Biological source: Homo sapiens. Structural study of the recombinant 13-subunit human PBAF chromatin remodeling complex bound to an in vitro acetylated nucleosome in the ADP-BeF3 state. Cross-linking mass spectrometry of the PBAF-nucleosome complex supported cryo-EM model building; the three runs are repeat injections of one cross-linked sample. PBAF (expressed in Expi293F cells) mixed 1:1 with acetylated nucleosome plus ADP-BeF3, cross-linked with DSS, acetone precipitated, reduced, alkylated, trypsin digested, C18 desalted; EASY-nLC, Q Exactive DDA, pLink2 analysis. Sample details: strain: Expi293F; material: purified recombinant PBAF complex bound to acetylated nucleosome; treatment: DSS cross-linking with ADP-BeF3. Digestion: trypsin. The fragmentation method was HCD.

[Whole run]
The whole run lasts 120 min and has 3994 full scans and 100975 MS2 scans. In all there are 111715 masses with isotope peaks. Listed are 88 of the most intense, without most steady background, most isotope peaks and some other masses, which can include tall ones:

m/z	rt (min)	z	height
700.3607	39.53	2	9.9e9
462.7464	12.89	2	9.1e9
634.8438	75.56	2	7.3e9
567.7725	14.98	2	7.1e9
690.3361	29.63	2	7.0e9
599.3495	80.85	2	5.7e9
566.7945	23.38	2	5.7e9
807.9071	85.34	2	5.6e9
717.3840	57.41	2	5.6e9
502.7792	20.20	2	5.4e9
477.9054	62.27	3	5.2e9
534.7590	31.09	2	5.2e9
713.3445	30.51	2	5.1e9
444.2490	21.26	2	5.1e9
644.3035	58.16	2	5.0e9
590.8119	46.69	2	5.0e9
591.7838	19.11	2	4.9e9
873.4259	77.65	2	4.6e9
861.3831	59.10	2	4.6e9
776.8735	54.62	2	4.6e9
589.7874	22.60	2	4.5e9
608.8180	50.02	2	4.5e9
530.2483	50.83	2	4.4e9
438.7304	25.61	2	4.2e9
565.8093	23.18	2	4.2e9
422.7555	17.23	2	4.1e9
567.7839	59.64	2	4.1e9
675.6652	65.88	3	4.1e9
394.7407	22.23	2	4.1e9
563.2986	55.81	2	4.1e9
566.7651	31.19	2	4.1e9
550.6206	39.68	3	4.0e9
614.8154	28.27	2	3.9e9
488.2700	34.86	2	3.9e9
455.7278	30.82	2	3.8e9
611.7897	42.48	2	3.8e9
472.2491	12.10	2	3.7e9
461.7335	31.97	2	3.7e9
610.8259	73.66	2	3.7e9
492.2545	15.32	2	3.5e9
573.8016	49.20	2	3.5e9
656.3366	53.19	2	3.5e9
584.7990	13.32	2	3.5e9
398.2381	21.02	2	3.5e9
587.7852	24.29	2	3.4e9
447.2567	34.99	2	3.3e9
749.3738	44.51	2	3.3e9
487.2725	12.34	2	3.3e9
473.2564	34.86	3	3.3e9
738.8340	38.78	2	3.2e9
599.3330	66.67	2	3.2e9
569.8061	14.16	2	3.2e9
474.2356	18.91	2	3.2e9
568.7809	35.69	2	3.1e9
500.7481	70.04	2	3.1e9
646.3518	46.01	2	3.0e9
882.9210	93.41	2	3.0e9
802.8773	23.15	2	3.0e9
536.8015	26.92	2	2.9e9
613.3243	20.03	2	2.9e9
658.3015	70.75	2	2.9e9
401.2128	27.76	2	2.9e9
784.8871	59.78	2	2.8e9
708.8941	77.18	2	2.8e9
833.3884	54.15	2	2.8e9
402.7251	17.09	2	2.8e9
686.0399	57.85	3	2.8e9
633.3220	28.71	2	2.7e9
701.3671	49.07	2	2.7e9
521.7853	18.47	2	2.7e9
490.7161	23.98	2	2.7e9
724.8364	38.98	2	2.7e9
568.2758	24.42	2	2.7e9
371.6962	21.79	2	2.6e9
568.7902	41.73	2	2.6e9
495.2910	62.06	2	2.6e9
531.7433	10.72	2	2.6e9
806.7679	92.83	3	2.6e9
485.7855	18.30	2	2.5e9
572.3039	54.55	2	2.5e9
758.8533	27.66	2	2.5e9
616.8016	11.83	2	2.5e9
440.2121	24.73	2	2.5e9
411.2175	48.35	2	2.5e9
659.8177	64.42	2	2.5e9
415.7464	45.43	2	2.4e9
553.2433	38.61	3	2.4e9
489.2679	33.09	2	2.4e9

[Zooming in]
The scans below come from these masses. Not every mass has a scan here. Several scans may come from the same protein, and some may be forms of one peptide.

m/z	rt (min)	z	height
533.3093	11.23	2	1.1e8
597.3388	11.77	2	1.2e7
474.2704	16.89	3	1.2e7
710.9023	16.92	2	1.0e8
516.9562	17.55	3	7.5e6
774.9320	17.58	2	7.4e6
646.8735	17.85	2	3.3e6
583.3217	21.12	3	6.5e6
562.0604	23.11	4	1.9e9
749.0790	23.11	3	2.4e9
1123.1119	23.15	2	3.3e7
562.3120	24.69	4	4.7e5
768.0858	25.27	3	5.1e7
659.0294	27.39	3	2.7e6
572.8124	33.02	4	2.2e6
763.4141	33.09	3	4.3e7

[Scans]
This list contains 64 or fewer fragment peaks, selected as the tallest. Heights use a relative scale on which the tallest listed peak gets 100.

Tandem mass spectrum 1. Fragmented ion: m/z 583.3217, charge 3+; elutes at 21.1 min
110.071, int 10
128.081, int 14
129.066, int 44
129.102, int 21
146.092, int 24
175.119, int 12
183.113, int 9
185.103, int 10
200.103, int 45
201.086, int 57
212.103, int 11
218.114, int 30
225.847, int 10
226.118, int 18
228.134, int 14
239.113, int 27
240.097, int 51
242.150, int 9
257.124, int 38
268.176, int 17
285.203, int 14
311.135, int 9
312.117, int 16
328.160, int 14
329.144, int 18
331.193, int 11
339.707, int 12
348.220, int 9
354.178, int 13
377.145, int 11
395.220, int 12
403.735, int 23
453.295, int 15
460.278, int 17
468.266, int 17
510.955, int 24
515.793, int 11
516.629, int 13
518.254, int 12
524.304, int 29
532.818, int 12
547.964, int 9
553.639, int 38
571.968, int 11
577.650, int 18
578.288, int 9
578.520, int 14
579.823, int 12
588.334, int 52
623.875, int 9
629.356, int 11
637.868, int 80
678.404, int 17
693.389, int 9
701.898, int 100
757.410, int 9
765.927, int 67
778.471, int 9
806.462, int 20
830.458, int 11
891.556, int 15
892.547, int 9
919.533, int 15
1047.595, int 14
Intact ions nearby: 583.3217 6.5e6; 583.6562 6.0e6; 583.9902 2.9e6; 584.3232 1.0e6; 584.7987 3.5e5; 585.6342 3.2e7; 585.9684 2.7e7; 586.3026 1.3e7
Peak assignments: y2 = 218.114 | b2 = 285.203 | b4 = 453.295 | b6 = 678.404 | b6++ = 339.707 | b7 = 806.462 | b7++ = 403.735 | b8++ = 460.278 | b9 = 1047.595 | b9++ = 524.304 | b10++ = 588.334 | b11++ = 637.868 | b12++ = 701.898 | b13++ = 765.927 | y2-H2O = 200.103 | y2-NH3 = 201.086 | y3-H2O = 328.160 | y3-NH3 = 329.144 | b2-NH3 = 268.176 | b6-NH3++ = 331.193 | b7-NH3++ = 395.220 | b9-NH3++ = 515.793 | b10-NH3++ = 579.823 | b11-NH3++ = 629.356 | b12-NH3++ = 693.389 | b13-NH3++ = 757.410 | a7 = 778.471 | parent-NH3+++ = 577.650 | internal-PQ = 226.118 | internal-QV = 228.134 | internal-QI = 242.150 | internal-QQ = 257.124 | internal-PQQ = 354.178
Rank 1: KRPAPQQIQQVQQQA - 99%
Protein: SWI/SNF-related matrix-associated actin-dependent regulator of chromatin subfamily D member 1 (SMARCD1, Q96GM5)

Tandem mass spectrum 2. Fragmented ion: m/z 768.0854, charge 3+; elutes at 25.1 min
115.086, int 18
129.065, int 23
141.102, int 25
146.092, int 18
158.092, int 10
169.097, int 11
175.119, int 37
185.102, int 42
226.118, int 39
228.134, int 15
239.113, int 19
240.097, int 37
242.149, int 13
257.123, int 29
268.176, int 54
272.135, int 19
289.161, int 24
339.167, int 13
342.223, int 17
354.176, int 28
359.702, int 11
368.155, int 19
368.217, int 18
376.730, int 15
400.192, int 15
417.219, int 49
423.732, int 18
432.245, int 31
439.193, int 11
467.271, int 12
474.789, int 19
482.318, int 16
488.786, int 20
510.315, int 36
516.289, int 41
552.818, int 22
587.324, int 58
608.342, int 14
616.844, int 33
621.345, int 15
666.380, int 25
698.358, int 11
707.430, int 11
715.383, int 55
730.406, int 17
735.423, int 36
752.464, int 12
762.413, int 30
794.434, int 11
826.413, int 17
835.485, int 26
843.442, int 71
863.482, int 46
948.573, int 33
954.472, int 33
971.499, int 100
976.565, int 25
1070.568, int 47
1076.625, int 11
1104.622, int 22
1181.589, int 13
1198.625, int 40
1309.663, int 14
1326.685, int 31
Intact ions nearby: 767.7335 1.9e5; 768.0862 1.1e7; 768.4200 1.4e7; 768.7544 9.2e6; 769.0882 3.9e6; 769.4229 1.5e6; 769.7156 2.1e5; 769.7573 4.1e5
Peak assignments: y1 = 175.119 | y2 = 289.161 | y3 = 417.219 | y4 = 516.289 | y5 = 587.324 | y6 = 715.383 | y7 = 843.442 | y8 = 971.499 | y9 = 1070.568 | y10 = 1198.625 | y11 = 1326.685 | b2 = 342.223 | b4 = 510.315 | b6 = 735.423 | b6++ = 368.217 | b7 = 863.482 | b7++ = 432.245 | b8 = 976.565 | b8++ = 488.786 | b9 = 1104.622 | b9++ = 552.818 | b10++ = 616.844 | b11++ = 666.380 | b12++ = 730.406 | b13++ = 794.434 | y1-NH3 = 158.092 | y2-NH3 = 272.135 | y3-NH3 = 400.192 | y6-NH3 = 698.358 | y7-NH3 = 826.413 | y8-NH3 = 954.472 | y10-NH3 = 1181.589 | y11-NH3 = 1309.663 | b6-NH3++ = 359.702 | b7-NH3++ = 423.732 | a4 = 482.318 | a6 = 707.430 | a7 = 835.485 | a8 = 948.573 | a9 = 1076.625 | parent-NH3+++ = 762.413 | internal-PA-CO = 141.102 | internal-PA = 169.097 | internal-PQ = 226.118 | internal-QV = 228.134 | internal-QI = 242.149 | internal-QQ = 257.123 | internal-PQQ = 354.176
Rank 1: (cam)-KRPAPQQIQQVQQQAVQNR - 75%
Protein: SWI/SNF-related matrix-associated actin-dependent regulator of chromatin subfamily D member 1 (SMARCD1, Q96GM5), if the peptide is right

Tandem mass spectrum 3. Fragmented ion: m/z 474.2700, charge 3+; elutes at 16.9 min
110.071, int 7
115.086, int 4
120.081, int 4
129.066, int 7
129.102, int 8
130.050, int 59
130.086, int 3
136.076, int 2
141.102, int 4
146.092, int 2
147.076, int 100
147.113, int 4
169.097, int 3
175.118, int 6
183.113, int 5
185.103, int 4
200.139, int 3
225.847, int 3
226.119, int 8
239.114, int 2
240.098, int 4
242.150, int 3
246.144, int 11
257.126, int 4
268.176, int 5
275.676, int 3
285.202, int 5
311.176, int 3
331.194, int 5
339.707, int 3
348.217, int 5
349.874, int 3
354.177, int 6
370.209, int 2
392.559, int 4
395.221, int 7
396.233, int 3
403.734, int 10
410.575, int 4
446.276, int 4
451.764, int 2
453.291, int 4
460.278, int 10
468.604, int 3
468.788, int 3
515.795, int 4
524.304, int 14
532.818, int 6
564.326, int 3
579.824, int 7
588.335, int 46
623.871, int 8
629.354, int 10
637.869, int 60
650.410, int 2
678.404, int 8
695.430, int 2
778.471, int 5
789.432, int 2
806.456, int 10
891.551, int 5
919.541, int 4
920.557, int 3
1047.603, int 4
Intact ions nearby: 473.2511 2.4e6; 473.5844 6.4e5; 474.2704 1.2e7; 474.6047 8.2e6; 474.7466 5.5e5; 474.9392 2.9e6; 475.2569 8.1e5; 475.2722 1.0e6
Relative to scan 1, this peptide measures about 327.16 Da lighter. The peaks in common include that scan's b6++, b7, b7++, b8++, b9, b9++, b10++ and b11++.
Peak assignments: y1 = 147.076 | y2 = 246.144 | b2 = 285.202 | b4 = 453.291 | b5++ = 275.676 | b6 = 678.404 | b6++ = 339.707 | b7 = 806.456 | b7++ = 403.734 | b8 = 919.541 | b8++ = 460.278 | b9 = 1047.603 | b9++ = 524.304 | b10++ = 588.335 | b11++ = 637.869 | y1-H2O = 129.066 | y1-NH3 = 130.050 | b2-NH3 = 268.176 | b6-NH3++ = 331.194 | b7-NH3 = 789.432 | b7-NH3++ = 395.221 | b8-NH3++ = 451.764 | b9-NH3++ = 515.795 | b10-NH3++ = 579.824 | b11-NH3++ = 629.354 | a6 = 650.410 | a7 = 778.471 | a8 = 891.551 | internal-PA-CO = 141.102 | internal-PA = 169.097 | internal-PQ = 226.119 | internal-QI = 242.150 | internal-QQ = 257.126 | internal-PQQ = 354.177 | internal-QQI = 370.209
Rank 1: KRPAPQQIQQVQ - 99%
Protein: SWI/SNF-related matrix-associated actin-dependent regulator of chromatin subfamily D member 1 (SMARCD1, Q96GM5)

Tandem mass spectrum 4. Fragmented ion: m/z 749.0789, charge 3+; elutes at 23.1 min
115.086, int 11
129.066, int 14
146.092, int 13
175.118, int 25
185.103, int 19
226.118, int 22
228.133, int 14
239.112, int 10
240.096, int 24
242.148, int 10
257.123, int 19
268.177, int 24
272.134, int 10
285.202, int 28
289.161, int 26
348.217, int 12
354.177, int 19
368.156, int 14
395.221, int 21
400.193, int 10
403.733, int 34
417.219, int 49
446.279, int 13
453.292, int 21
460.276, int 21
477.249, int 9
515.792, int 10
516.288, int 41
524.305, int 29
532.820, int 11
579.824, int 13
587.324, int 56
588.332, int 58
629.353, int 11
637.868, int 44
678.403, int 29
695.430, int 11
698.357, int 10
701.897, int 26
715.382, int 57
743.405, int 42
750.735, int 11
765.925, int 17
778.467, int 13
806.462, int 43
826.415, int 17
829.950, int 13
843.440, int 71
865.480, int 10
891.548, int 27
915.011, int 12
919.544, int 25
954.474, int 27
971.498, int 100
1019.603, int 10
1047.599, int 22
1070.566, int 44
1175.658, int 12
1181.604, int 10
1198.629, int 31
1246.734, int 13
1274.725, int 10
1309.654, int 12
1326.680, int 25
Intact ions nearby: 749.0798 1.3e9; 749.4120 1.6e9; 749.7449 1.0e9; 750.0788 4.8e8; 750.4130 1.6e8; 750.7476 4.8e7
Against scan 1, the neutral mass is about 497.27 Da heavier. Recurring here: scan 1's b7++, b8++, b9, b9++, b10++, b11++, b12++ and b13++. Moved by the same mass: scan 1's y2 to 715.382 (y6 here).
Peak assignments: y1 = 175.118 | y2 = 289.161 | y3 = 417.219 | y4 = 516.288 | y5 = 587.324 | y6 = 715.382 | y7 = 843.440 | y8 = 971.498 | y9 = 1070.566 | y10 = 1198.629 | y11 = 1326.680 | b2 = 285.202 | b4 = 453.292 | b6 = 678.403 | b7 = 806.462 | b7++ = 403.733 | b8 = 919.544 | b8++ = 460.276 | b9 = 1047.599 | b9++ = 524.305 | b10 = 1175.658 | b10++ = 588.332 | b11 = 1274.725 | b11++ = 637.868 | b12++ = 701.897 | b13++ = 765.925 | b14++ = 829.950 | b15++ = 865.480 | b16++ = 915.011 | y2-NH3 = 272.134 | y3-NH3 = 400.193 | y6-NH3 = 698.357 | y7-NH3 = 826.415 | y8-NH3 = 954.474 | y10-NH3 = 1181.604 | y11-NH3 = 1309.654 | b2-NH3 = 268.177 | b7-NH3++ = 395.221 | b9-NH3++ = 515.792 | b10-NH3++ = 579.824 | b11-NH3++ = 629.353 | a7 = 778.467 | a8 = 891.548 | a9 = 1019.603 | a11 = 1246.734 | parent-NH3+++ = 743.405 | internal-PQ = 226.118 | internal-QV = 228.133 | internal-QI = 242.148 | internal-QQ = 257.123 | internal-PQQ = 354.177
Rank 1: KRPAPQQIQQVQQQAVQNR - 99%
Protein: SWI/SNF-related matrix-associated actin-dependent regulator of chromatin subfamily D member 1 (SMARCD1, Q96GM5)

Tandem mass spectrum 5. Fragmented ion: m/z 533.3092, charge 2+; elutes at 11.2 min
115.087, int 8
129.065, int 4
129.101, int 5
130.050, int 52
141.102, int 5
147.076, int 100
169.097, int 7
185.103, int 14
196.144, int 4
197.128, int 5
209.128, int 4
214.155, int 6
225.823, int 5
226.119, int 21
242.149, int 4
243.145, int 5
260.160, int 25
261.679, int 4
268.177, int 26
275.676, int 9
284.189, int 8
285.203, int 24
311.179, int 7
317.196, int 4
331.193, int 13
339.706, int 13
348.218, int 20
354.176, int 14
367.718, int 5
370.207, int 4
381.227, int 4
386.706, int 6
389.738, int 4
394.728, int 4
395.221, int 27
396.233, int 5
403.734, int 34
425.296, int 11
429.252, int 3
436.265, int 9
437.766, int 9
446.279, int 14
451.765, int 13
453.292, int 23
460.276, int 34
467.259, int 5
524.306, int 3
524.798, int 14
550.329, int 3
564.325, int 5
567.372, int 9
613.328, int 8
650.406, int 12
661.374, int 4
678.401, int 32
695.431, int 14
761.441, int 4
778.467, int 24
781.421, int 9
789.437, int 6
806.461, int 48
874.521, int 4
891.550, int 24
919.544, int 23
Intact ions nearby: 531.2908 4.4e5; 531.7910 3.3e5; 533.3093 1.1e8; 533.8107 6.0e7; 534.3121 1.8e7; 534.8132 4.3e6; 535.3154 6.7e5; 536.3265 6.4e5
Against scan 3, the neutral mass is about 355.18 Da lighter. The peaks in common include that scan's b5++, b6, b6++, b7, b7++, b8, b8++ and y1.
Peak assignments: y1 = 147.076 | y2 = 260.160 | y5 = 613.328 | y7 = 781.421 | b2 = 285.203 | b4 = 453.292 | b5++ = 275.676 | b6 = 678.401 | b6++ = 339.706 | b7 = 806.461 | b7++ = 403.734 | b8 = 919.544 | b8++ = 460.276 | y1-H2O = 129.065 | y1-NH3 = 130.050 | y2-H2O = 242.149 | y3-H2O = 370.207 | b2-NH3 = 268.177 | b4-NH3 = 436.265 | b6-NH3 = 661.374 | b6-NH3++ = 331.193 | b7-NH3 = 789.437 | b7-H2O++ = 394.728 | b7-NH3++ = 395.221 | b8-NH3++ = 451.765 | a4 = 425.296 | a6 = 650.406 | a7 = 778.467 | a8 = 891.550 | parent-H2O++ = 524.306 | parent-NH3++ = 524.798 | internal-PA-CO = 141.102 | internal-PA = 169.097 | internal-PQ = 226.119 | internal-PQQ = 354.176 | internal-PQQI = 467.259
Rank 1: KRPAPQQIQ - 99%
Protein: SWI/SNF-related matrix-associated actin-dependent regulator of chromatin subfamily D member 1 (SMARCD1, Q96GM5)

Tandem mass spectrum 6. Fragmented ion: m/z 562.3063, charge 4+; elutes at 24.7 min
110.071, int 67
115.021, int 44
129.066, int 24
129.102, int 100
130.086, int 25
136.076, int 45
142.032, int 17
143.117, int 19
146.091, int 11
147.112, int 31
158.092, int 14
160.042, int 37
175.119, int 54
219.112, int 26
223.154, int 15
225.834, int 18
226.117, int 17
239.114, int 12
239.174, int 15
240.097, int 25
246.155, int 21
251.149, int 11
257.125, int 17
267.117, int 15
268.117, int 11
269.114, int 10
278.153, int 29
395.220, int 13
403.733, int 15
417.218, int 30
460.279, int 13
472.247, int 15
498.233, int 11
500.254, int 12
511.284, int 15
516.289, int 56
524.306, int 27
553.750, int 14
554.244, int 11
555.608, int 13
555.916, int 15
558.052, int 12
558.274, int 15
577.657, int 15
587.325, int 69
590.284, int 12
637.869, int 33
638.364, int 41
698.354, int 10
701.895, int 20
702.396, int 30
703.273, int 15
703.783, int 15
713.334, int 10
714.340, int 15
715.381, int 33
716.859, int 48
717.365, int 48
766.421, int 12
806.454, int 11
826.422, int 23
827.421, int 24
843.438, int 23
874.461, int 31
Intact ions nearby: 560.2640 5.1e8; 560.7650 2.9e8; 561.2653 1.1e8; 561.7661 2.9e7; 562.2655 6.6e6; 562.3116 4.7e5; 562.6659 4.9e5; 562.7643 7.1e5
Peak assignments: y1 = 175.119 | y3 = 417.218 | y4 = 516.289 | y5 = 587.325 | y6 = 715.381 | y7 = 843.438 | b7 = 806.454 | b7++ = 403.733 | b8++ = 460.279 | b9++ = 524.306 | b11++ = 638.364 | b12++ = 702.396 | b13++ = 766.421 | b13+++ = 511.284 | b15+++ = 577.657 | y1-NH3 = 158.092 | y6-NH3 = 698.354 | y7-NH3 = 826.422 | b7-NH3++ = 395.220 | parent-NH3++++ = 558.052 | y7-NH3 iso1 = 827.421
Rank 1: KRPAPQQIQQ(deam)VQQQAVQNR - 45% / KRPAPQQIQQVQ(deam)QQAVQNR - 45%
Protein: SWI/SNF-related matrix-associated actin-dependent regulator of chromatin subfamily D member 1 (SMARCD1, Q96GM5)

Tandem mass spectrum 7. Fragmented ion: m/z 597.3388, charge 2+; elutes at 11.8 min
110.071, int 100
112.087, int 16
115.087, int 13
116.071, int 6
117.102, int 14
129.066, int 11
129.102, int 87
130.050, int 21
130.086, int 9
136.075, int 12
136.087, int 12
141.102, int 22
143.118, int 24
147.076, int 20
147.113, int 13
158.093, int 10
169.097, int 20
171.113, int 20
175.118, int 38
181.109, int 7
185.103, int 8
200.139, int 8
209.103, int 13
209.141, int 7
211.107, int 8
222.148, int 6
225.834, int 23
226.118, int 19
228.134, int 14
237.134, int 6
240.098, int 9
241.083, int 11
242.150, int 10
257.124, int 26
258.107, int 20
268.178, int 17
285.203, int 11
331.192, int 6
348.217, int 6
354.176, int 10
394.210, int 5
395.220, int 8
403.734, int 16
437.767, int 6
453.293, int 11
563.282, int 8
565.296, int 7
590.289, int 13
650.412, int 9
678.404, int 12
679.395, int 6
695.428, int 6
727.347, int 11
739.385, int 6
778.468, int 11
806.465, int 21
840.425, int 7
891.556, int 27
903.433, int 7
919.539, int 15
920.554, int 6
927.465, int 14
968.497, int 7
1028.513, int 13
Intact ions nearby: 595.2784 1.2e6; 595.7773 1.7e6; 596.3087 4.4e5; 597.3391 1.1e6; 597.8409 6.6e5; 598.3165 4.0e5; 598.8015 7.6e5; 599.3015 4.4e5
Against scan 5, the neutral mass is about 128.06 Da heavier. Shared peaks include that scan's b2, b4, b6, b7, b7++, b8 and y1.
Peak assignments: y1 = 147.076 | b2 = 285.203 | b4 = 453.293 | b6 = 678.404 | b7 = 806.465 | b7++ = 403.734 | b8 = 919.539 | y1-H2O = 129.066 | y1-NH3 = 130.050 | y2-H2O = 257.124 | y2-NH3 = 258.107 | b2-NH3 = 268.178 | b6-NH3++ = 331.192 | b7-NH3++ = 395.220 | a6 = 650.412 | a7 = 778.468 | a8 = 891.556 | R-NH3 immonium = 112.087
Rank 1: KRPAPQQIQQ - 99%
Protein: SWI/SNF-related matrix-associated actin-dependent regulator of chromatin subfamily D member 1 (SMARCD1, Q96GM5)

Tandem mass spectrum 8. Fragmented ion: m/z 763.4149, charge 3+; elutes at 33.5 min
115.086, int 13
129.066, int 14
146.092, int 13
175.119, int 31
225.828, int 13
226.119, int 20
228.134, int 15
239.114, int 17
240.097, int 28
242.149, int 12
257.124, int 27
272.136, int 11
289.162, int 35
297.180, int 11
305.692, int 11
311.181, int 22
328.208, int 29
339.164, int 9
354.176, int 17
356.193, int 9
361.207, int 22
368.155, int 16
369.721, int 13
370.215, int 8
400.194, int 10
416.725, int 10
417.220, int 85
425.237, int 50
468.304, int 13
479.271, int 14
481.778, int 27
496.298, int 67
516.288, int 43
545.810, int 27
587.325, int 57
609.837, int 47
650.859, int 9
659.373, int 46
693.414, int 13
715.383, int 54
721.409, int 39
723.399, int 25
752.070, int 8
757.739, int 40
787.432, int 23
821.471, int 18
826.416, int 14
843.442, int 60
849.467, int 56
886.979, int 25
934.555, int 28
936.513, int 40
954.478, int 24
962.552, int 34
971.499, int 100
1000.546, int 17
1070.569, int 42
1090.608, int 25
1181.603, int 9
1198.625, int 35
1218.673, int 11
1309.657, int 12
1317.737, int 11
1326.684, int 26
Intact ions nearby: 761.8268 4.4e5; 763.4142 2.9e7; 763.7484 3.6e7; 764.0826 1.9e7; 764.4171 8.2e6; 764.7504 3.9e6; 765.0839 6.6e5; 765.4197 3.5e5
Compared with scan 4, this peptide measures about 43.01 Da heavier. The peaks in common include scan 4's y4, y5, y6, y7, y8, y9, y10 and y11. Moved by the same mass, divided by the ion's charge: scan 4's b2 to 328.208, b4 to 496.298, b6 to 721.409, b7 to 849.467, b7++ to 425.237.
Peak assignments: y1 = 175.119 | y2 = 289.162 | y3 = 417.220 | y4 = 516.288 | y5 = 587.325 | y6 = 715.383 | y7 = 843.442 | y8 = 971.499 | y9 = 1070.569 | y10 = 1198.625 | y11 = 1326.684 | b2 = 328.208 | b4 = 496.298 | b5++ = 297.180 | b6 = 721.409 | b6++ = 361.207 | b7 = 849.467 | b7++ = 425.237 | b8 = 962.552 | b8++ = 481.778 | b9 = 1090.608 | b9++ = 545.810 | b10 = 1218.673 | b10++ = 609.837 | b11 = 1317.737 | b11++ = 659.373 | b12++ = 723.399 | b13++ = 787.432 | b15++ = 886.979 | b16++ = 936.513 | b17++ = 1000.546 | y2-NH3 = 272.136 | y3-NH3 = 400.194 | y7-NH3 = 826.416 | y8-NH3 = 954.478 | y10-NH3 = 1181.603 | y11-NH3 = 1309.657 | b2-NH3 = 311.181 | b4-NH3 = 479.271 | b7-NH3++ = 416.725 | b11-NH3++ = 650.859 | a4 = 468.304 | a6 = 693.414 | a7 = 821.471 | a8 = 934.555 | parent-NH3+++ = 757.739 | internal-PQ = 226.119 | internal-QV = 228.134 | internal-QI = 242.149 | internal-QQ = 257.124 | internal-PQQ = 354.176 | internal-QQV = 356.193
Rank 1: (carb)-KRPAPQQIQQVQQQAVQNR - 90%
Protein: SWI/SNF-related matrix-associated actin-dependent regulator of chromatin subfamily D member 1 (SMARCD1, Q96GM5)

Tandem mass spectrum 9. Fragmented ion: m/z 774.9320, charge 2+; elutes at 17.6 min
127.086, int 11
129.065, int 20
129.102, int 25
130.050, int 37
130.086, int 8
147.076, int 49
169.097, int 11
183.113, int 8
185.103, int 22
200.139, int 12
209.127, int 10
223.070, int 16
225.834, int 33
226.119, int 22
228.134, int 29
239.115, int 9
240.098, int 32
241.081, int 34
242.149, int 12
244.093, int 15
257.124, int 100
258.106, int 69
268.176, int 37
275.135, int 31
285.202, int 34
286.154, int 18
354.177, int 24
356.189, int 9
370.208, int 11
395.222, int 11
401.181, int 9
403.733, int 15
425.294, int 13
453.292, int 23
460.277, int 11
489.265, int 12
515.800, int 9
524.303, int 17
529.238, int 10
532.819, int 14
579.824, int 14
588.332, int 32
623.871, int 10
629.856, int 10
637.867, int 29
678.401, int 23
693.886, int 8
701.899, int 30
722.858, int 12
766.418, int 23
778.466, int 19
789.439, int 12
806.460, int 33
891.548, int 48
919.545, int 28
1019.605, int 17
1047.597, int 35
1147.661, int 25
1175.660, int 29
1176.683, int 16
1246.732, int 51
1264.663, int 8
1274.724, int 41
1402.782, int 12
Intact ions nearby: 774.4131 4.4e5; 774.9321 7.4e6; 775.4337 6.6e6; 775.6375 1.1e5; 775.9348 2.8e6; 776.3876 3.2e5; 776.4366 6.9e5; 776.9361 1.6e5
Against scan 3, the neutral mass is about 128.06 Da heavier. Recurring here: scan 3's b7++, b8, b8++, b9, b9++, b10++, b11++ and y1.
Peak assignments: y1 = 147.076 | y2 = 275.135 | y11 = 1264.663 | b2 = 285.202 | b4 = 453.292 | b6 = 678.401 | b7 = 806.460 | b7++ = 403.733 | b8 = 919.545 | b8++ = 460.277 | b9 = 1047.597 | b9++ = 524.303 | b10 = 1175.660 | b10++ = 588.332 | b11 = 1274.724 | b11++ = 637.867 | b12 = 1402.782 | b12++ = 701.899 | y1-H2O = 129.065 | y1-NH3 = 130.050 | y2-H2O = 257.124 | y2-NH3 = 258.106 | y3-H2O = 356.189 | b2-NH3 = 268.176 | b7-NH3 = 789.439 | b7-NH3++ = 395.222 | b10-NH3++ = 579.824 | a4 = 425.294 | a7 = 778.466 | a8 = 891.548 | a9 = 1019.605 | a10 = 1147.661 | a11 = 1246.732 | parent-NH3++ = 766.418 | internal-PA = 169.097 | internal-QV-CO = 200.139 | internal-PQ = 226.119 | internal-QV = 228.134 | internal-QI = 242.149 | internal-PQQ = 354.177 | internal-QQI = 370.208
Rank 1: KRPAPQQIQQVQQ - 99%
Protein: SWI/SNF-related matrix-associated actin-dependent regulator of chromatin subfamily D member 1 (SMARCD1, Q96GM5)

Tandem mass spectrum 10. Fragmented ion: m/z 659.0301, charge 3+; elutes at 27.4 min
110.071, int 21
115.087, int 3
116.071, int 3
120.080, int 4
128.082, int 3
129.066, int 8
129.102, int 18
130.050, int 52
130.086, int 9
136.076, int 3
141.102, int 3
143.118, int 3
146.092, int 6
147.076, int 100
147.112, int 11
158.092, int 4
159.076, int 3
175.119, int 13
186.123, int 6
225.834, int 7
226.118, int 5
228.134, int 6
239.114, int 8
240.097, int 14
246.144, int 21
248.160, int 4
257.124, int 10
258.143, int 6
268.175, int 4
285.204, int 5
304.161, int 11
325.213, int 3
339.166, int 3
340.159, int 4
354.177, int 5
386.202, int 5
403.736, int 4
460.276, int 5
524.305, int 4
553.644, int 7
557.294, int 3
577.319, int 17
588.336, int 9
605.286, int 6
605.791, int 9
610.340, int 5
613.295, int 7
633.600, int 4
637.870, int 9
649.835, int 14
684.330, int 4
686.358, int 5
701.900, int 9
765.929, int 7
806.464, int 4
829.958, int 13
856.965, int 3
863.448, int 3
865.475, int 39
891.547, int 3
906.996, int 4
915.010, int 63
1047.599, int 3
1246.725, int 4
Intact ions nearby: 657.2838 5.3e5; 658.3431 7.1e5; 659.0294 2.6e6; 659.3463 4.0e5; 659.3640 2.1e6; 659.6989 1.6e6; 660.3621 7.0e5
Against scan 1, this peptide measures about 227.13 Da heavier. Recurring here: scan 1's b7++, b8++, b9, b9++, b10++, b11++, b12++ and b13++.
Peak assignments: y1 = 147.076 | y2 = 246.144 | b2 = 285.204 | b7 = 806.464 | b7++ = 403.736 | b8++ = 460.276 | b9 = 1047.599 | b9++ = 524.305 | b10++ = 588.336 | b11++ = 637.870 | b12++ = 701.900 | b13++ = 765.929 | b14++ = 829.958 | b15++ = 865.475 | b16++ = 915.010 | y1-H2O = 129.066 | y1-NH3 = 130.050 | y2-H2O = 228.134 | y6-NH3 = 684.330 | b2-NH3 = 268.175 | b15-NH3++ = 856.965 | internal-PQ = 226.118 | internal-QQ = 257.124 | internal-PQQ = 354.177
Rank 1: KRPAPQQIQQVQQQAVQ - 99%
Protein: SWI/SNF-related matrix-associated actin-dependent regulator of chromatin subfamily D member 1 (SMARCD1, Q96GM5)

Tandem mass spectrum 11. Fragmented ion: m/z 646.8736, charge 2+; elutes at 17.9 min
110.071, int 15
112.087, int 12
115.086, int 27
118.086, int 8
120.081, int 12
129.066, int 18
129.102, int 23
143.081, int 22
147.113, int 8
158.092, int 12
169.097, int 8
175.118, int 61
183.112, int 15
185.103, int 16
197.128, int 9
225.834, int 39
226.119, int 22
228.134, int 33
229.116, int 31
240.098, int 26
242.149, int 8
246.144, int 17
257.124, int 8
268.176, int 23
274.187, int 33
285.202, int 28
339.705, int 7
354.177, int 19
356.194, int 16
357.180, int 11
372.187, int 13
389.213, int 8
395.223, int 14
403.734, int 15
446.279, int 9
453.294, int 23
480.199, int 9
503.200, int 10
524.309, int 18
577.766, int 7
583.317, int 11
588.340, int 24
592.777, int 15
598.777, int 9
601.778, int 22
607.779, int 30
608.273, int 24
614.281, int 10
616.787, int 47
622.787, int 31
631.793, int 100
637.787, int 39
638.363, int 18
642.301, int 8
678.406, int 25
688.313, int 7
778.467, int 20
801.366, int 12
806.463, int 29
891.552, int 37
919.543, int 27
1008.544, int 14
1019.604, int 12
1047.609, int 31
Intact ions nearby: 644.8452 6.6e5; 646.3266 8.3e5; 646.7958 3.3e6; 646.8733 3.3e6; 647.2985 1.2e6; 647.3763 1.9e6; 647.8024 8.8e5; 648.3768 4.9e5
Relative to scan 7, this peptide measures about 99.07 Da heavier. The peaks in common include scan 7's b2, b4, b6, b7, b7++ and b8. Moved by the same mass: that scan's y1 to 246.144 (y2 here).
Peak assignments: y1 = 118.086 | y2 = 246.144 | y9 = 1008.544 | b2 = 285.202 | b4 = 453.294 | b6 = 678.406 | b6++ = 339.705 | b7 = 806.463 | b7++ = 403.734 | b8 = 919.543 | b9 = 1047.609 | b9++ = 524.309 | b10++ = 588.340 | y2-H2O = 228.134 | y2-NH3 = 229.116 | y3-H2O = 356.194 | y3-NH3 = 357.180 | b2-NH3 = 268.176 | b7-NH3++ = 395.223 | a7 = 778.467 | a8 = 891.552 | a9 = 1019.604 | parent-NH3++ = 638.363 | internal-PQQ = 354.177 | R-NH3 immonium = 112.087
Rank 1: KRPAPQQIQQV - 99%
Protein: SWI/SNF-related matrix-associated actin-dependent regulator of chromatin subfamily D member 1 (SMARCD1, Q96GM5)

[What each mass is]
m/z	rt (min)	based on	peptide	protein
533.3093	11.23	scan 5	KRPAPQQIQ	SMARCD1
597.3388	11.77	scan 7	KRPAPQQIQQ	SMARCD1
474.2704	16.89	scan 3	KRPAPQQIQQVQ	SMARCD1
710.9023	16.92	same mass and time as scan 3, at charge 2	KRPAPQQIQQVQ	SMARCD1
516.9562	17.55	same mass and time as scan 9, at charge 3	KRPAPQQIQQVQQ	SMARCD1
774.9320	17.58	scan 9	KRPAPQQIQQVQQ	SMARCD1
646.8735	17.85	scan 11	KRPAPQQIQQV	SMARCD1
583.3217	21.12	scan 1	KRPAPQQIQQVQQQA	SMARCD1
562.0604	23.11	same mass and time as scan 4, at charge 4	KRPAPQQIQQVQQQAVQNR	SMARCD1
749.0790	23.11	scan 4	KRPAPQQIQQVQQQAVQNR	SMARCD1
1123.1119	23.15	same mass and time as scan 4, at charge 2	KRPAPQQIQQVQQQAVQNR	SMARCD1
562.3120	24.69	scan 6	KRPAPQQIQQ(deam)VQQQAVQNR (site uncertain)	SMARCD1
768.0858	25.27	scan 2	(cam)-KRPAPQQIQQVQQQAVQNR (uncertain)	SMARCD1, if the peptide is right
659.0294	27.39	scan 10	KRPAPQQIQQVQQQAVQ	SMARCD1
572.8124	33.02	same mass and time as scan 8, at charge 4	(carb)-KRPAPQQIQQVQQQAVQNR	SMARCD1
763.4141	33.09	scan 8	(carb)-KRPAPQQIQQVQQQAVQNR	SMARCD1

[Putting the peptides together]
- Scans 1, 3, 4, 5, 6, 7, 8, 9, 10 and 11: 8 peptides of SWI/SNF-related matrix-associated actin-dependent regulator of chromatin subfamily D member 1 (SMARCD1, Q96GM5). These scans cover residues 101-119 of its 515 residues. Scan 2 may belong here too.